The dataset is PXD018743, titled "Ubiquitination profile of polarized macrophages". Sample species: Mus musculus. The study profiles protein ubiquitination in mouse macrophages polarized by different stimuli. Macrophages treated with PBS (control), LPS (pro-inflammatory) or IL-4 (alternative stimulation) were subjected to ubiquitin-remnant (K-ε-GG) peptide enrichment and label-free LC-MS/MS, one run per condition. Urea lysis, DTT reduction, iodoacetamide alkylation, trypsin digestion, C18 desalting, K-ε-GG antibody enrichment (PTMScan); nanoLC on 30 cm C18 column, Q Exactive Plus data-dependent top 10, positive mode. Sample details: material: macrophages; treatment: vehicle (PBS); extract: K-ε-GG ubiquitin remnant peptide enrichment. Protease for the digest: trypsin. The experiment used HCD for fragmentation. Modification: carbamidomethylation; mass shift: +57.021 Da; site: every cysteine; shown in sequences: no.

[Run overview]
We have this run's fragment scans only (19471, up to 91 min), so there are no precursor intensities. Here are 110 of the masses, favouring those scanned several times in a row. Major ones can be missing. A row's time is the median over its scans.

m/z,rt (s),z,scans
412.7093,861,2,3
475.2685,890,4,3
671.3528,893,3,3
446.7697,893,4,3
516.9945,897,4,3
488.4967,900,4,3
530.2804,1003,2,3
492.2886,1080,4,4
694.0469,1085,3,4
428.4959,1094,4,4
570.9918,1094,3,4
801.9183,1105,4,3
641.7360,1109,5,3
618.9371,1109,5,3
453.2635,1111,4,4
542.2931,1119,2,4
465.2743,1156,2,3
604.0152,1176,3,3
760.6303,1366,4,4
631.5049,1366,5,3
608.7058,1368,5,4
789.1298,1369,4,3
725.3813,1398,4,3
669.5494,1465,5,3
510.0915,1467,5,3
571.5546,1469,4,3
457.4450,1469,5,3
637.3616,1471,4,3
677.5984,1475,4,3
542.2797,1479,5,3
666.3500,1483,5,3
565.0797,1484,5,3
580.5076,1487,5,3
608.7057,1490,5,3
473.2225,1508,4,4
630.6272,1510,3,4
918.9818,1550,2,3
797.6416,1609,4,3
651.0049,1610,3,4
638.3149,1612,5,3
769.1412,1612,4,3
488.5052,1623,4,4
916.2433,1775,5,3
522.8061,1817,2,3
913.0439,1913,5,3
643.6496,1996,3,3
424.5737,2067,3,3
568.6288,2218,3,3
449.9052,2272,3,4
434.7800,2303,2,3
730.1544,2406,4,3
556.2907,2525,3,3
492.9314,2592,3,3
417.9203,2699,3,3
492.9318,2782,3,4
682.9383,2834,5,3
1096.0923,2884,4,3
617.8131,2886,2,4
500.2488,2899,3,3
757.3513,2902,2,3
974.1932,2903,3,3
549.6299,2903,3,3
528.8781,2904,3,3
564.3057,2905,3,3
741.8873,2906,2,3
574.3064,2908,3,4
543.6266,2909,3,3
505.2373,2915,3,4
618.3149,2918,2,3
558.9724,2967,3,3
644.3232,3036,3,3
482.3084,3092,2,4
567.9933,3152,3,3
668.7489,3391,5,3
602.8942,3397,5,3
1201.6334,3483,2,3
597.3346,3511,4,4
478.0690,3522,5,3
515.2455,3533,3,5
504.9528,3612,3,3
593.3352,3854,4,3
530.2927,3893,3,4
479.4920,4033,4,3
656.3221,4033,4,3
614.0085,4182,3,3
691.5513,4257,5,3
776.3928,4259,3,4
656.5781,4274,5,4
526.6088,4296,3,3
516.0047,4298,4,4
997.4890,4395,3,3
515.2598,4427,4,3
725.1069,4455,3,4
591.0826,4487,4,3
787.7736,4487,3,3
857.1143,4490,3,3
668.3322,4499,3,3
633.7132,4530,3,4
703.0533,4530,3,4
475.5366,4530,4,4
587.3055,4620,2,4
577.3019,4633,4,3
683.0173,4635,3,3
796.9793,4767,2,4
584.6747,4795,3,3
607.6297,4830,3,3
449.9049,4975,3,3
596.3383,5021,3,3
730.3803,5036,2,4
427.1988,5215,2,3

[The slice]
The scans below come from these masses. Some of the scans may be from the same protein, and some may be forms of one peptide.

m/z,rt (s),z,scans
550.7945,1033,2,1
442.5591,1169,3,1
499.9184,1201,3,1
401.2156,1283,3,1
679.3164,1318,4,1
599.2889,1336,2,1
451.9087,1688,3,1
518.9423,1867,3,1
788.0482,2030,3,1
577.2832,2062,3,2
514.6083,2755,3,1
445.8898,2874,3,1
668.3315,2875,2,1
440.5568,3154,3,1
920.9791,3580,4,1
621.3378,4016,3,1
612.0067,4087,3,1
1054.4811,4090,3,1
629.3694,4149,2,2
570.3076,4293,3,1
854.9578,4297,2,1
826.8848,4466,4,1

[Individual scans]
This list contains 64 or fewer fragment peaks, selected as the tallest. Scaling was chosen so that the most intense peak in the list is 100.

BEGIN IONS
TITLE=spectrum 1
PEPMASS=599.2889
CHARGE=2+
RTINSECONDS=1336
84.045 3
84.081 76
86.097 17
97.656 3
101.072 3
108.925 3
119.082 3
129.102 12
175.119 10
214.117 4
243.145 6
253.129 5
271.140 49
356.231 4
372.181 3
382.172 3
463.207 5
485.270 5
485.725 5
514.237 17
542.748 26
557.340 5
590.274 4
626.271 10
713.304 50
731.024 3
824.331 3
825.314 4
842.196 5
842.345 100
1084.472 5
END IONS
Annotation:
ion	m/z
E-H2O immonium	84.045
L/I immonium	86.097
Q immonium	101.072
y1	175.119
b2	356.231
y3	463.207
b3	485.270
y7++	542.748
y4	626.271
y5	713.304
y6-H2O	824.331
y6-NH3	825.314
y6	842.345
y7	1084.472
Putative peptide: LK[GG]ESYCQR
Probability: 99%
Other contenders: none in contention
Source protein: Small ubiquitin-related modifier 1 (Sumo1, P63166)

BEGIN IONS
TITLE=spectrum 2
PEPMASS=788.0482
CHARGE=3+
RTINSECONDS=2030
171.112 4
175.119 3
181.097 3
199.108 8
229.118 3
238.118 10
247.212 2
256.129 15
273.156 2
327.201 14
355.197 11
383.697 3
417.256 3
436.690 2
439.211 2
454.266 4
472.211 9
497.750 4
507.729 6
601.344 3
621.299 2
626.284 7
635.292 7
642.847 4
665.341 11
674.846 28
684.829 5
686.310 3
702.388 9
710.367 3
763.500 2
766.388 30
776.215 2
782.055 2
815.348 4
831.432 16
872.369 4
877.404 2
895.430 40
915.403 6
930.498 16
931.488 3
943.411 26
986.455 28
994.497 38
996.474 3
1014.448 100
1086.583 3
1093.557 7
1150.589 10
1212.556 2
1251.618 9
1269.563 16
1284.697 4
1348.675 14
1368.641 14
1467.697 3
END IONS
Annotation:
ion	m/z
internal-PT-CO	171.112
y1	175.119
internal-PT-H2O	181.097
internal-PT	199.108
internal-VE	229.118
internal-PTG-H2O	238.118
internal-PTG	256.129
internal-PTGV	355.197
y5++	383.697
y2	417.256
b8++	436.690
y6-H2O++	439.211
internal-PTGVV	454.266
b9++	472.211
y7++	497.750
b10++	507.729
y4-CH4SO	601.344
b13-H2O++	626.284
b13++	635.292
y11-CH4SO++	642.847
y4	665.341
y11++	674.846
b14++	684.829
b6	686.310
y5-CH4SO	702.388
y12++	710.367
y5	766.388
precursor-H2O+++	782.055
b7	815.348
y6-CH4SO	831.432
b8	872.369
y6	895.430
y7-CH4SO	930.498
b9	943.411
a10	986.455
y7	994.497
b10	1014.448
y9-CH4SO	1086.583
y8	1093.557
y9	1150.589
b12	1212.556
y10	1251.618
b13	1269.563
y11-CH4SO	1284.697
y11	1348.675
b14	1368.641
b15	1467.697
Putative peptide: GVRDEEEGAAPTGVVETTM[Oxidation]K[GG]R
Probability: 99%
Other contenders: none in contention
Source protein: RIKEN cDNA 9930111J21 gene 1 (9930111J21Rik1, Q5SVP0)

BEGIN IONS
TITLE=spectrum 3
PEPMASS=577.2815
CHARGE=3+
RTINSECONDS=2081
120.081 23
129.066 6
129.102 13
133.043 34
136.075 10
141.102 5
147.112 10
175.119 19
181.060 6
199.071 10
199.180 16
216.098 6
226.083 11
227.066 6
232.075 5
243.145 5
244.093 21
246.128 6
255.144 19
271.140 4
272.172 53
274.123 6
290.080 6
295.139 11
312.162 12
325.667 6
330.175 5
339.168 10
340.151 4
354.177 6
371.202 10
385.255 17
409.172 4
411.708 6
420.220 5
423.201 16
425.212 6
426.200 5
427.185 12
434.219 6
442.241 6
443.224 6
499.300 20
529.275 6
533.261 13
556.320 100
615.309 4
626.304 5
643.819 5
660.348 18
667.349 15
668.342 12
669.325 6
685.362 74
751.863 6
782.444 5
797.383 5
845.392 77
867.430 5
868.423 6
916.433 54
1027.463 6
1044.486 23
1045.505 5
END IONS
Annotation:
ion	m/z
C(cam) immonium	133.043
y1	175.119
a2	216.098
b2-H2O	226.083
b2-NH3	227.066
internal-AC	232.075
b2	244.093
y2-NH3	255.144
y2	272.172
internal-CE	290.080
internal-SK[GG]	330.175
b3-H2O	339.168
b3-NH3	340.151
internal-K[GG]Q	371.202
y3	385.255
y7++	423.201
b4-H2O	426.200
b4-NH3	427.185
b7-H2O++	434.219
internal-K[GG]QA	442.241
b7++	443.224
y4	499.300
internal-SK[GG]QA	529.275
y5	556.320
y10++	643.819
y6-H2O	667.349
b5-H2O	668.342
b5-NH3	669.325
y6	685.362
b6-NH3	797.383
y7	845.392
b7-H2O	867.430
b7-NH3	868.423
y8	916.433
b8-H2O	1027.463
y9	1044.486
Putative peptide: QDLSK[GG]QACEGNLPR
Probability: 99%
Other contenders: none in contention
Source protein: Anaphase-promoting complex subunit 1 (Anapc1, P53995)

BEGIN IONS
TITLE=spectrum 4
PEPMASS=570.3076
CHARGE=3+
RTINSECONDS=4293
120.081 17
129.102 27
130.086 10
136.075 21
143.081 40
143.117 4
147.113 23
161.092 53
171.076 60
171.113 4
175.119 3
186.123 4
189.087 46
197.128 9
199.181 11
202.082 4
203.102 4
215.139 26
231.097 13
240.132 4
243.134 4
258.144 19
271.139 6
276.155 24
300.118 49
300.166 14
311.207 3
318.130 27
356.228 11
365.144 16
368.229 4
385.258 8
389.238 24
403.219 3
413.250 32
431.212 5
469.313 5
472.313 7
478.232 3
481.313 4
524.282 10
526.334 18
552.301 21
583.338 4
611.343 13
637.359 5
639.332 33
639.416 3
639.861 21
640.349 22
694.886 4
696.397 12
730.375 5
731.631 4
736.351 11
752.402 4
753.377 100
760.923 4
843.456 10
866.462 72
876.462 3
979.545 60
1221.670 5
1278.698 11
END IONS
Annotation:
ion	m/z
y1-H2O	129.102
y1-NH3	130.086
Y immonium	136.075
internal-IG-CO	143.117
y1	147.113
a2	161.092
b2-H2O	171.076
internal-IG	171.113
b2	189.087
internal-NS	202.082
internal-TE-CO	203.102
internal-EI-CO	215.139
internal-TE	231.097
internal-EI	243.134
y2-H2O	258.144
y2	276.155
b3-H2O	300.118
internal-GK[GG]	300.166
b3	318.130
internal-K[GG]L	356.228
internal-NSY	365.144
y3	389.238
a4	403.219
internal-IGK[GG]	413.250
b4	431.212
internal-K[GG]LL	469.313
internal-LNSY	478.232
internal-IGK[GG]L	526.334
y4	552.301
y9++	611.343
y5	639.332
y10++	639.861
y11++	696.397
b6	730.375
y6-NH3	736.351
y12-NH3++	752.402
y6	753.377
y12++	760.923
b7	843.456
y7	866.462
y8	979.545
y9	1221.670
y10	1278.698
Putative peptide: STEIGK[GG]LLNSYLEK
Probability: 99%
Other contenders: none in contention
Source protein: Thymidylate kinase (Dtymk, P97930)

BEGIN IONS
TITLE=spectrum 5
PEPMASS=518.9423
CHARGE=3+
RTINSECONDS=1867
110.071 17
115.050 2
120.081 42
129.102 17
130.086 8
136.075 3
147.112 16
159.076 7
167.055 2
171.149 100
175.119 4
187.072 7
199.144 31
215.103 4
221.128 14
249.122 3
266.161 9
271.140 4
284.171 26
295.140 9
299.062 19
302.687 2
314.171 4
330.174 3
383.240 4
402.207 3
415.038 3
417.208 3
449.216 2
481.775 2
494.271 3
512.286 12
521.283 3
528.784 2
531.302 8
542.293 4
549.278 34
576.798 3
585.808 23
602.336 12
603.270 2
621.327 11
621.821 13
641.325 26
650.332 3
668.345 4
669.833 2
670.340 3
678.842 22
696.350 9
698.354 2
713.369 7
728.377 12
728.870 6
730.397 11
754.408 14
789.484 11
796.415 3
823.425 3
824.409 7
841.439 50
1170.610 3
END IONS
Annotation:
ion	m/z
H immonium	110.071
y1-H2O	129.102
y1-NH3	130.086
y1	147.112
internal-AS	159.076
a2	171.149
internal-DA	187.072
b2	199.144
internal-VD	215.103
y2-H2O	266.161
y2	284.171
b3	314.171
internal-SK[GG]	330.174
y3	383.240
internal-SK[GG]S	417.208
y4-H2O	494.271
y4	512.286
y8++	542.293
y9-H2O++	576.798
y9++	585.808
y10++	621.327
y5	641.325
y11-H2O++	669.833
y11-H2O++ 13C	670.340
y11++	678.842
b12-NH3++	696.350
y12++	728.377
y6	754.408
y7-H2O	823.425
y7-NH3	824.409
y7	841.439
y9	1170.610
Putative peptide: VVDASK[GG]SIEEVHK
Probability: 99%
Other contenders: none in contention
Source protein: Thymidylate kinase (Dtymk, P97930)

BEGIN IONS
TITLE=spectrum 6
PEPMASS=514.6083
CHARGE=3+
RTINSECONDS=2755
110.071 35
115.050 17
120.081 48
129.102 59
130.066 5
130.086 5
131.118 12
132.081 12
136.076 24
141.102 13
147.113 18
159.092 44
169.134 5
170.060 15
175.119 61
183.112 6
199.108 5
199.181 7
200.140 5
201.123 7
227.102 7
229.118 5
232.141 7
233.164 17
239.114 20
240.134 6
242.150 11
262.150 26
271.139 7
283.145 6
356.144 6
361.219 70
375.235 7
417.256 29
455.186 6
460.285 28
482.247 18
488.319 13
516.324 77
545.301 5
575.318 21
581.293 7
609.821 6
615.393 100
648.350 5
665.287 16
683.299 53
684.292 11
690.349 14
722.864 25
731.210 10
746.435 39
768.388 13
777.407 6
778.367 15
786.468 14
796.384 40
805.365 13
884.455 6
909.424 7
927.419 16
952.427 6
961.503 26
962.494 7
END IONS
Annotation:
ion	m/z
H immonium	110.071
y1	175.119
internal-DL-CO	201.123
internal-DL	229.118
b2	239.114
y2	417.256
b4	455.186
y3	516.324
y4	615.393
b6-H2O	665.287
b6	683.299
y5	746.435
a7	768.388
b7-H2O	778.367
b7	796.384
b8	927.419
Putative peptide: THTDLDLMVVK[GG]R
Probability: 99%
Other contenders: none in contention
Source protein: RIKEN cDNA 9930111J21 gene 1 (9930111J21Rik1, Q5SVP0)

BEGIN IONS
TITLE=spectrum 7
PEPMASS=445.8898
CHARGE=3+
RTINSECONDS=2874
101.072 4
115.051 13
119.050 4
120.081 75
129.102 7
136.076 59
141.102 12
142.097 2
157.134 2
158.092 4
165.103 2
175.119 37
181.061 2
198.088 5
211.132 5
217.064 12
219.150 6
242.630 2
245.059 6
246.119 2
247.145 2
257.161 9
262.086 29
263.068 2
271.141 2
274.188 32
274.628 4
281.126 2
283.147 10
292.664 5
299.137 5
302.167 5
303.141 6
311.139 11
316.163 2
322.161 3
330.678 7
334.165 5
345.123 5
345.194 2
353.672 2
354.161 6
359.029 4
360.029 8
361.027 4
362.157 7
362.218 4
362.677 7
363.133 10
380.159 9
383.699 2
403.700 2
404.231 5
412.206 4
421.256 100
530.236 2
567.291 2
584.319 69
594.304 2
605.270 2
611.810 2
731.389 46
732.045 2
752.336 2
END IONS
Annotation:
ion	m/z
F immonium	120.081
Y immonium	136.076
y1-NH3	158.092
y1	175.119
b2-CH4SO	198.088
y3++	211.132
internal-FV-CO	219.150
b2-NH3	245.059
internal-FV	247.145
y2-NH3	257.161
b2	262.086
y2	274.188
internal-FY-CO	283.147
y4++	292.664
b3-CH4SO	299.137
b4++	303.141
internal-FY	311.139
b3-H2O	345.123
b3	363.133
y3-NH3	404.231
y3	421.256
y4-NH3	567.291
y4	584.319
b4	605.270
y5	731.389
b5	752.336
Putative peptide: M[Oxidation]NTK[GG]FYFVR
Probability: 99%
Other contenders: none in contention
Source protein: RIKEN cDNA 9930111J21 gene 1 (9930111J21Rik1, Q5SVP0)

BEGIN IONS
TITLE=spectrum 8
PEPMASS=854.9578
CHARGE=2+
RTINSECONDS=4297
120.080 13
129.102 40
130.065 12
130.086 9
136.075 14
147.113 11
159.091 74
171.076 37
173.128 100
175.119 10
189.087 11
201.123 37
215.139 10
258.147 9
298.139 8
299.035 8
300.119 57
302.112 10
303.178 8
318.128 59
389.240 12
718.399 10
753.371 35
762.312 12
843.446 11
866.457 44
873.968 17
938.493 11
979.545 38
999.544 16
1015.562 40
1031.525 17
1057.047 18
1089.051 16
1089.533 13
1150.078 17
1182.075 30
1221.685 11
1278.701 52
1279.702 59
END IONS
Same neutral mass as scan 4, at another charge and at about the same time. Recurring here: scan 4's b7, y1, y3, y6, y7, y8, y9 and y10.
Annotation:
ion	m/z
y1-H2O	129.102
y1-NH3	130.086
Y immonium	136.075
y1	147.113
b2-H2O	171.076
b2	189.087
y2-H2O	258.147
b3-H2O	300.119
b3	318.128
y3	389.240
y6	753.371
b7	843.446
y7	866.457
y8	979.545
y9	1221.685
y10	1278.701
y10 13C	1279.702
Putative peptide: STEIGK[GG]LLNSYLEK
Probability: 99%
Other contenders: none in contention
Source protein: Thymidylate kinase (Dtymk, P97930)

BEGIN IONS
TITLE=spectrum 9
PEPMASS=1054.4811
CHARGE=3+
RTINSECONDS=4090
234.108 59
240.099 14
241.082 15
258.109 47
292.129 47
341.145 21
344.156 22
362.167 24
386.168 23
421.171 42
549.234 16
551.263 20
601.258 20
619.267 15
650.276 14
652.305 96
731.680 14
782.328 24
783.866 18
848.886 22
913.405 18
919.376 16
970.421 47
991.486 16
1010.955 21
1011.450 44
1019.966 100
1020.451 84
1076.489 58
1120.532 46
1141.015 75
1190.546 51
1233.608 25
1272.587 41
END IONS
Annotation:
ion	m/z
y3	234.108
internal-QE-H2O	240.099
internal-QE	258.109
internal-YQ	292.129
y4-H2O	344.156
y4	362.167
internal-QEQ	386.168
internal-YQE	421.171
b5	551.263
y6-H2O	601.258
y6	619.267
b6	652.305
y7	782.328
b13++	783.866
b16++	970.421
b8	991.486
b17-H2O++	1010.955
b17-NH3++	1011.450
b17++	1019.966
b18++	1076.489
b9	1120.532
b19++	1141.015
b20++	1190.546
b10	1233.608
Putative peptide: IADNHTPK[GG]ELGM[Oxidation]EEEDVIEVYQEQTGG
Probability: 99%
Other contenders: none in contention
Source protein: Small ubiquitin-related modifier 1 (Sumo1, P63166)

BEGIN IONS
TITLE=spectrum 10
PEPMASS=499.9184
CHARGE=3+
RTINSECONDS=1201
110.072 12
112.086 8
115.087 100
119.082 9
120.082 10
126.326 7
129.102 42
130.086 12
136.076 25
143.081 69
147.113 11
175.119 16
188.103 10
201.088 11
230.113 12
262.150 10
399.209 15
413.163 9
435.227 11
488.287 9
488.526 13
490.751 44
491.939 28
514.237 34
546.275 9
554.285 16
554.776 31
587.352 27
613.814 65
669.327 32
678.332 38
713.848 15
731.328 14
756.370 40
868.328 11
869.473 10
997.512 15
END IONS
Annotation:
ion	m/z
H immonium	110.072
R-NH3 immonium	112.086
a2	115.087
b2	143.081
y1	175.119
internal-AE	201.088
internal-TQ	230.113
y2	262.150
y3	399.209
y6++	435.227
y7-NH3++	490.751
y4	514.237
y8-H2O++	554.285
y8-NH3++	554.776
y9++	613.814
y10-H2O++	669.327
y10++	678.332
y11++	713.848
y5	756.370
y7	997.512
Putative peptide: AAETQQLK[GG]DHSR
Probability: 99%
Other contenders: none in contention
Source protein: Solute carrier organic anion transporter family member 4A1 (Slco4a1, Q8K078)

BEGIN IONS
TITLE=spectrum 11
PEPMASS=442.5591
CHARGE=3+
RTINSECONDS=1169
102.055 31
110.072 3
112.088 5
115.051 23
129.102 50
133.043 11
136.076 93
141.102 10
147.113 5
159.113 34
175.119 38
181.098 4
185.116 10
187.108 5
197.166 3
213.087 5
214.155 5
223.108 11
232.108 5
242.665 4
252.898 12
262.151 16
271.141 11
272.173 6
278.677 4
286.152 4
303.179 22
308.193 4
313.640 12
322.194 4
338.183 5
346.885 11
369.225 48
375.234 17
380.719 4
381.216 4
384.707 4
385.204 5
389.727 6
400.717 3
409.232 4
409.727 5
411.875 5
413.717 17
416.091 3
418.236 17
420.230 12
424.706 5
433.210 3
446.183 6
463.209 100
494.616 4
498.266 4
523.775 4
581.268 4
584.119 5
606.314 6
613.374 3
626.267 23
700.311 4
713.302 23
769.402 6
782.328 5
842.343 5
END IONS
Against scan 1, this peptide measures about 128.09 Da heavier. Shared peaks include scan 1's y1, y3, y4, y5 and y6. Moved by the same mass: scan 1's b3 to 613.374 (b4 here).
Annotation:
ion	m/z
E immonium	102.055
R-NH3 immonium	112.088
C(cam) immonium	133.043
Y immonium	136.076
y1	175.119
y3++	232.108
b3++	242.665
y2-NH3	286.152
y2	303.179
y4++	313.640
y3-NH3	446.183
y3	463.209
b4	613.374
y4	626.267
y5	713.302
y6	842.343
Putative peptide: KLK[GG]ESYCQR
Probability: 95%
Other contenders: none in contention
Source protein: Small ubiquitin-related modifier 1 (Sumo1, P63166)

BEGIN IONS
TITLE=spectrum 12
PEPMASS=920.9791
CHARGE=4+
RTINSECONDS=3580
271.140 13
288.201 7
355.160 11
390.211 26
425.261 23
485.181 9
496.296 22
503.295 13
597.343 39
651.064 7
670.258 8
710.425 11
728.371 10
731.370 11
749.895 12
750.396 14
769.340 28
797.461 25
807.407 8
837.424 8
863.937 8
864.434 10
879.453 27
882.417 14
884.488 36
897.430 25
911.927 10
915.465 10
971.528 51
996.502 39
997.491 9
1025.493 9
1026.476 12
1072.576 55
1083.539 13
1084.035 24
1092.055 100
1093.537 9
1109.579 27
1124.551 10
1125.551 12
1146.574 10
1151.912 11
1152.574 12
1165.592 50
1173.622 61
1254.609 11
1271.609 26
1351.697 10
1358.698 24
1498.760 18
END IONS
Annotation:
ion	m/z
y2	288.201
internal-PEQ	355.160
internal-K[GG]F	390.211
y3	425.261
y4	496.296
internal-LK[GG]F	503.295
y5	597.343
y6	710.425
y21+++	728.371
b12++	749.895
b12++ 13C	750.396
y7	797.461
y17++	879.453
y8	884.488
b8	897.430
y9	971.528
b9	996.502
y10	1072.576
y21-NH3++	1083.539
y21-NH3++ 13C	1084.035
y21++	1092.055
b10	1109.579
y31+++	1151.912
y22++	1165.592
y11	1173.622
b11	1351.697
y13	1358.698
b12	1498.760
Putative peptide: VKPEEENAVLK[GG]FPEQAGTLQNATTSSSLTAHLR
Probability: 99%
Other contenders: none in contention
Source protein: Anaphase-promoting complex subunit 1 (Anapc1, P53995)

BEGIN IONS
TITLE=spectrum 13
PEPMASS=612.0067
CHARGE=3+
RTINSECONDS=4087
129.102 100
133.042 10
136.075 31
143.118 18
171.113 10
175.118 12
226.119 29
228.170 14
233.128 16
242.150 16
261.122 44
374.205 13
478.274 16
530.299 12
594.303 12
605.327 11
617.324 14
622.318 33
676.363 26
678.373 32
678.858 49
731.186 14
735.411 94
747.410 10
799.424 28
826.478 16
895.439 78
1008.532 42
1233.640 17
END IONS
Annotation:
ion	m/z
C(cam) immonium	133.042
Y immonium	136.075
y1	175.118
internal-PQ	226.119
b2	228.170
internal-PY-CO	233.128
internal-QI	242.150
internal-PY	261.122
internal-PYL	374.205
y3	478.274
y10++	617.324
b12++	678.858
y6	735.411
b7	826.478
y7	895.439
y8	1008.532
y10	1233.640
Putative peptide: VKPYLPQICGTVLW[Trp->Kynurenin]R
Probability: 85%
Other contenders: none in contention
Source protein: Splicing factor 3B subunit 1 (Sf3b1, Q99NB9)

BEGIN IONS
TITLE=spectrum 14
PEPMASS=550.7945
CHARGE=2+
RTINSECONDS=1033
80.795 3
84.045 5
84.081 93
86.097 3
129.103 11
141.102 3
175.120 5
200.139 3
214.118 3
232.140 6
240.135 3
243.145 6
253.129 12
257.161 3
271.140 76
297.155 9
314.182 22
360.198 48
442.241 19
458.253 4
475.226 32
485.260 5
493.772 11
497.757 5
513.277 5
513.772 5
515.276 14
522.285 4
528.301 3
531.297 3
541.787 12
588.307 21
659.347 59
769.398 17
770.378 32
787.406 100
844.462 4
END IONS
Annotation:
ion	m/z
Q-NH3 immonium	84.045
L/I immonium	86.097
y1	175.120
y2	232.140
b2-NH3	297.155
b2	314.182
y3	360.198
b3	442.241
y4	475.226
b4	513.277
y8++	515.276
precursor-H2O++	541.787
y5	588.307
y6	659.347
y7-H2O	769.398
y7-NH3	770.378
y7	787.406
Putative peptide: AK[GG]QAIDQGR
Probability: 99%
Other contenders: none in contention
Source protein: NEDD4-binding protein 2-like 2 (N4bp2l2, Q8JZS6)

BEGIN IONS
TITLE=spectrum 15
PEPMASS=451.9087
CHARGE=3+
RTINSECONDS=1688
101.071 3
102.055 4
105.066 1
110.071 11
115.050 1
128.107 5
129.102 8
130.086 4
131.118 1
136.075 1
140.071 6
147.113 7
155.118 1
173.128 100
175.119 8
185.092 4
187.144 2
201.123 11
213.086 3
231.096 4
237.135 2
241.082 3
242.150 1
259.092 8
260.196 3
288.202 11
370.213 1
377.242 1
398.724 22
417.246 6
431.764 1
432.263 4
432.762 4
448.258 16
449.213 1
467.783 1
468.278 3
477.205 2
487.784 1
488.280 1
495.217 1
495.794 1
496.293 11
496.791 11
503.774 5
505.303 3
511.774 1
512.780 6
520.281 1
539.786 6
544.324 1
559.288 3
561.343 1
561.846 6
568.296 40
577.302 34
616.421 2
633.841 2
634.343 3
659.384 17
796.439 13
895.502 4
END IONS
Annotation:
ion	m/z
E immonium	102.055
H immonium	110.071
a2	173.128
y1	175.119
b2	201.123
internal-EE-CO	231.096
internal-VH	237.135
internal-EE-H2O	241.082
internal-EE	259.092
y2	288.202
y5++	398.724
y3	417.246
y6++	448.258
internal-EEVH	495.217
y7-H2O++	503.774
y7++	512.780
y8-H2O++	568.296
y8++	577.302
y9++	633.841
y9++ 13C	634.343
y4	659.384
y5	796.439
y6	895.502
Putative peptide: SIEEVHK[GG]EIR
Probability: 99%
Other contenders: none in contention
Source protein: Thymidylate kinase (Dtymk, P97930)

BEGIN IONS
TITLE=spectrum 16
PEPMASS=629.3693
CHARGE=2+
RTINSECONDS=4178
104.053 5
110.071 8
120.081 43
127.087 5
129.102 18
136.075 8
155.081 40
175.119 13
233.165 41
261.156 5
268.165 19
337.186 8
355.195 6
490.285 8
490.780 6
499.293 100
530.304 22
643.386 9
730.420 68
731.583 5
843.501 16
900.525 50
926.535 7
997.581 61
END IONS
Annotation:
ion	m/z
F immonium	120.081
internal-PG-CO	127.087
internal-PG	155.081
y1	175.119
a2	233.165
b2	261.156
internal-PGL	268.165
internal-PGLS	355.195
y9-H2O++	490.285
y9-NH3++	490.780
y9++	499.293
y4	530.304
y5	643.386
y6	730.420
y7	843.501
y8	900.525
y9	997.581
Putative peptide: LFPGLSINIQR
Probability: 99%
Other contenders: none in contention
Source protein: Kinesin-like protein KIF2C (Kif2c, Q922S8)

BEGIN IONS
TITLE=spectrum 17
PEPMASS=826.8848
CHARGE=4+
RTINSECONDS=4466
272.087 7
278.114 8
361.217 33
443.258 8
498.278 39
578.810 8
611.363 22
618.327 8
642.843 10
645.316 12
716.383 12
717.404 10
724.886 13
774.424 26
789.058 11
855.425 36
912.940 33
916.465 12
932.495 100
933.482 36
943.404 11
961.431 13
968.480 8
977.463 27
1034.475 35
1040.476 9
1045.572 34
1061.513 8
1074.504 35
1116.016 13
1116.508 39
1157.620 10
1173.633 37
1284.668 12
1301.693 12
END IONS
Annotation:
ion	m/z
b3-H2O	272.087
internal-YN	278.114
y3	361.217
internal-SK[GG]L	443.258
y4	498.278
y10-NH3++	578.810
y5	611.363
y11-NH3++	642.843
b5	645.316
y12-NH3++	716.383
y12++	724.886
y6	774.424
y14++	855.425
y15++	912.940
y8	932.495
b8-H2O	943.404
b8	961.431
y16++	977.463
y17++	1034.475
y9	1045.572
b9	1074.504
y18++	1116.016
y10	1173.633
y11-NH3	1284.668
y11	1301.693
Putative peptide: DSSK[GG]LNDSLYNEDCTFQQLGTYIHSVR
Probability: 99%
Other contenders: none in contention
Source protein: Anaphase-promoting complex subunit 1 (Anapc1, P53995)

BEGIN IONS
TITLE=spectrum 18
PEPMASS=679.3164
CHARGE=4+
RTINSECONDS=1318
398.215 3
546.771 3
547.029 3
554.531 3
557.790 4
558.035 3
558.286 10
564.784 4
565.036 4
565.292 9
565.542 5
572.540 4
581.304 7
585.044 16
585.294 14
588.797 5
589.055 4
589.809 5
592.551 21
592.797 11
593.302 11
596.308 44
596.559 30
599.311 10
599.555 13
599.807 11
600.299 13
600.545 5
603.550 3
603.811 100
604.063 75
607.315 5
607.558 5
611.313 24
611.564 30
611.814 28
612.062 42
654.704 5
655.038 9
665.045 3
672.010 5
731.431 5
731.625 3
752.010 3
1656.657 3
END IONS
Annotation: none
Putative peptide: no reliable match

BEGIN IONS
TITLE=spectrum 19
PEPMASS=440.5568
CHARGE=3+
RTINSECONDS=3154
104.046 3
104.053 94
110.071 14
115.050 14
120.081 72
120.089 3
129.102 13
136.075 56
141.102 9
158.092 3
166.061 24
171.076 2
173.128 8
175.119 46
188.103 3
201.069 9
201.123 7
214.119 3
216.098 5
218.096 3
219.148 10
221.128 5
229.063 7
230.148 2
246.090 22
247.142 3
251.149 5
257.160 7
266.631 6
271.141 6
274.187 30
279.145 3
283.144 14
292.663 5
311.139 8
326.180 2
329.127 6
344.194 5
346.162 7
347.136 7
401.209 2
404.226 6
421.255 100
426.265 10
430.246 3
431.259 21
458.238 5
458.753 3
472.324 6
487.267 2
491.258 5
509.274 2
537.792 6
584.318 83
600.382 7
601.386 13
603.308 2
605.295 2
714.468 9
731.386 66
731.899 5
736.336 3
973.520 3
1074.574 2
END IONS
Relative to scan 7, the neutral mass is about 16.00 Da lighter. Shared peaks include scan 7's y1, y2, y3, y4, y4++ and y5. Shifted by that mass: scan 7's b2 to 246.090, b3 to 347.136, b5 to 736.336.
Annotation:
ion	m/z
M immonium	104.053
F immonium	120.081
Y immonium	136.075
y1-NH3	158.092
y1	175.119
internal-NT-CO	188.103
internal-NT	216.098
a2	218.096
internal-FV-CO	219.148
b2-NH3	229.063
b2	246.090
internal-FV	247.142
y2-NH3	257.160
y2	274.187
internal-FY-CO	283.144
y4++	292.663
internal-FY	311.139
internal-TK[GG]-H2O	326.180
b3-H2O	329.127
internal-TK[GG]	344.194
b3	347.136
y3-NH3	404.226
y3	421.255
internal-NTK[GG]	458.238
y6++	487.267
internal-TK[GG]F	491.258
y7++	537.792
y4	584.318
y5	731.386
b5	736.336
y6	973.520
y7	1074.574
Putative peptide: MNTK[GG]FYFVR
Probability: 99%
Other contenders: none in contention
Source protein: RIKEN cDNA 9930111J21 gene 1 (9930111J21Rik1, Q5SVP0)

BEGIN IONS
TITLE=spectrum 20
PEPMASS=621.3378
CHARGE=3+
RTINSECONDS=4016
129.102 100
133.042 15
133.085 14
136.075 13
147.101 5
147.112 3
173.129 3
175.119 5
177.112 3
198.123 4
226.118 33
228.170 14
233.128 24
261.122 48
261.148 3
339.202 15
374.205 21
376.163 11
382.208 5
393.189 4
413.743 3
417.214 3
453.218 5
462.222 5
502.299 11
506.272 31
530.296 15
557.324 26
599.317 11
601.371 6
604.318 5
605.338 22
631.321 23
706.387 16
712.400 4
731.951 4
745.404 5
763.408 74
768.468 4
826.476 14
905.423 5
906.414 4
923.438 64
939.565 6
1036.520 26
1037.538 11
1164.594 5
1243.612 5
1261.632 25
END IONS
Compared with scan 13, the neutral mass is about 27.99 Da heavier. The peaks in common include scan 13's b2, b7 and y1. Shifted by that mass: that scan's y3 to 506.272, y6 to 763.408, y7 to 923.438, y8 to 1036.520, y10 to 1261.632.
Annotation:
ion	m/z
C(cam) immonium	133.042
Y immonium	136.075
y1	175.119
internal-PQ-CO	198.123
internal-PQ	226.118
b2	228.170
internal-PY-CO	233.128
internal-PY	261.122
internal-LPQ	339.202
internal-PYL	374.205
y2-NH3	376.163
y6++	382.208
y2	393.189
b7++	413.743
y7-H2O++	453.218
y7++	462.222
internal-KPYL	502.299
y3	506.272
internal-PYLPQ	599.317
b5	601.371
y4	605.338
y10++	631.321
y5	706.387
internal-PYLPQI	712.400
y6-H2O	745.404
y6	763.408
b7	826.476
y7-H2O	905.423
y7-NH3	906.414
y7	923.438
b8	939.565
y8	1036.520
y9	1164.594
y10-H2O	1243.612
y10	1261.632
Putative peptide: VKPYLPQICGTVLW[Dioxidation]R
Probability: 90%
Other contenders: none in contention
Source protein: Splicing factor 3B subunit 1 (Sf3b1, Q99NB9)

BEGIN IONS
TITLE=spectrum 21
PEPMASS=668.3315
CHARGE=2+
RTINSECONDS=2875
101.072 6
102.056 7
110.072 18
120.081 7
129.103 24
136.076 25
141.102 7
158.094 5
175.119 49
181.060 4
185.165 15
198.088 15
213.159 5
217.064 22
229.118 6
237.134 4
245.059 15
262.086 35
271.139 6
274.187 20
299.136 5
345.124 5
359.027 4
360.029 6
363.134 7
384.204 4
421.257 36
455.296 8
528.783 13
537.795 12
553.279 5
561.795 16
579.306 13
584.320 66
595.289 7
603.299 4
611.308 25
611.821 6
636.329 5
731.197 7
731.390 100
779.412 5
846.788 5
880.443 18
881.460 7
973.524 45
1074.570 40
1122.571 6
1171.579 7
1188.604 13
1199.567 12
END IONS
The same neutral mass as scan 7, in a different charge state and at about the same time. Recurring here: that scan's b2, b3, y1, y2, y3, y4 and y5.
Annotation:
ion	m/z
F immonium	120.081
Y immonium	136.076
y1-NH3	158.094
y1	175.119
b2-CH4SO	198.088
b2-NH3	245.059
b2	262.086
y2	274.187
b3-CH4SO	299.136
b3-H2O	345.124
b3	363.134
y3	421.257
y7-H2O++	528.783
y7++	537.795
internal-K[GG]FY	553.279
y4	584.320
precursor-CH4SO++	636.329
y5	731.390
y6	973.524
y7	1074.570
y8-NH3	1171.579
y8	1188.604
Putative peptide: M[Oxidation]NTK[GG]FYFVR
Probability: 99%
Other contenders: none in contention
Source protein: RIKEN cDNA 9930111J21 gene 1 (9930111J21Rik1, Q5SVP0)

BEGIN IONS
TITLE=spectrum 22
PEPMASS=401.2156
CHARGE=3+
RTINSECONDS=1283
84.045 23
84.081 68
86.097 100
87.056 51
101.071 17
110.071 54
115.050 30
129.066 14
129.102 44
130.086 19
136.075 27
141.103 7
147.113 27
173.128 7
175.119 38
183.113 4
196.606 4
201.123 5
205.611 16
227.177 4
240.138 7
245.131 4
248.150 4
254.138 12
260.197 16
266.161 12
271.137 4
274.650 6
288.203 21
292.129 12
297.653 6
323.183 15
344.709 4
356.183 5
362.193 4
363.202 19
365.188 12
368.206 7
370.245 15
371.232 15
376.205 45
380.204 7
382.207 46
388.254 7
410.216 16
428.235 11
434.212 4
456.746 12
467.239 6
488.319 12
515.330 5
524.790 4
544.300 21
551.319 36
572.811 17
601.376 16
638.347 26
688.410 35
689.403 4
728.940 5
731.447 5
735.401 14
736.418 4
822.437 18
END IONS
Annotation:
ion	m/z
Q-NH3 immonium	84.045
K-NH3 immonium	84.081
L/I immonium	86.097
Q immonium	101.071
H immonium	110.071
y1-H2O	129.102
y1-NH3	130.086
Y immonium	136.075
y1	147.113
y2	260.197
b2-H2O	362.193
y6++	368.206
y3-H2O	370.245
y3-NH3	371.232
b2	380.204
y3	388.254
b3	467.239
y4	551.319
y5	638.347
y6	735.401
y7	822.437
Putative peptide: HK[GG]SPSYQIK
Probability: 99%
Other contenders: none in contention
Source protein: Anaphase-promoting complex subunit 1 (Anapc1, P53995)

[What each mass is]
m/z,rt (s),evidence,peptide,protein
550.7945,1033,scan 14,AK[GG]QAIDQGR,N4bp2l2
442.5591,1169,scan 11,KLK[GG]ESYCQR,Sumo1
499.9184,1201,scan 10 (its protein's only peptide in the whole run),AAETQQLK[GG]DHSR,Slco4a1 (rests on one peptide)
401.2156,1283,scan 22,HK[GG]SPSYQIK,Anapc1
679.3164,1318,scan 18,not assigned,-
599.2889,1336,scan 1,LK[GG]ESYCQR,Sumo1
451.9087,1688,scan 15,SIEEVHK[GG]EIR,Dtymk
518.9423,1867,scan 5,VVDASK[GG]SIEEVHK,Dtymk
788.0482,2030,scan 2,GVRDEEEGAAPTGVVETTM[Oxidation]K[GG]R,RIKEN cDNA 9930111J21 gene 1 (Q5SVP0)
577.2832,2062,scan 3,QDLSK[GG]QACEGNLPR,Anapc1
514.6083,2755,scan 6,THTDLDLMVVK[GG]R,RIKEN cDNA 9930111J21 gene 1 (Q5SVP0)
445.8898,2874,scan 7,M[Oxidation]NTK[GG]FYFVR,RIKEN cDNA 9930111J21 gene 1 (Q5SVP0)
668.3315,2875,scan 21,M[Oxidation]NTK[GG]FYFVR,RIKEN cDNA 9930111J21 gene 1 (Q5SVP0)
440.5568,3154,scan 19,MNTK[GG]FYFVR,RIKEN cDNA 9930111J21 gene 1 (Q5SVP0)
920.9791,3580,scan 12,VKPEEENAVLK[GG]FPEQAGTLQNATTSSSLTAHLR,Anapc1
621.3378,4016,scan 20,VKPYLPQICGTVLW[Dioxidation]R,Sf3b1
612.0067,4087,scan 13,VKPYLPQICGTVLW[Trp->Kynurenin]R,Sf3b1
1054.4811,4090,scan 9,IADNHTPK[GG]ELGM[Oxidation]EEEDVIEVYQEQTGG,Sumo1
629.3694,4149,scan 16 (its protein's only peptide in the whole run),LFPGLSINIQR,Kif2c (rests on one peptide)
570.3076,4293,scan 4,STEIGK[GG]LLNSYLEK,Dtymk
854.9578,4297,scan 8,STEIGK[GG]LLNSYLEK,Dtymk
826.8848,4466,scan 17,DSSK[GG]LNDSLYNEDCTFQQLGTYIHSVR,Anapc1

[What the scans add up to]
- Scans 1, 9 and 11: 3 peptides of Small ubiquitin-related modifier 1 (Sumo1, P63166). These scans cover residues 46-54 and 71-97 of its 101 residues.
- Scans 2, 6, 7, 19 and 21: 3 peptides of RIKEN cDNA 9930111J21 gene 1 (9930111J21Rik1, Q5SVP0). These scans cover residues 185-196, 503-523 and 586-594 of its 844 residues.
- Scans 3, 12, 17 and 22: 4 peptides of Anaphase-promoting complex subunit 1 (Anapc1, P53995). These scans cover residues 274-306, 562-588, 981-994 and 1345-1353 of its 1944 residues.
- Scans 4, 5, 8 and 15: 3 peptides of Thymidylate kinase (Dtymk, P97930). These scans cover residues 46-59 and 177-192 of its 212 residues.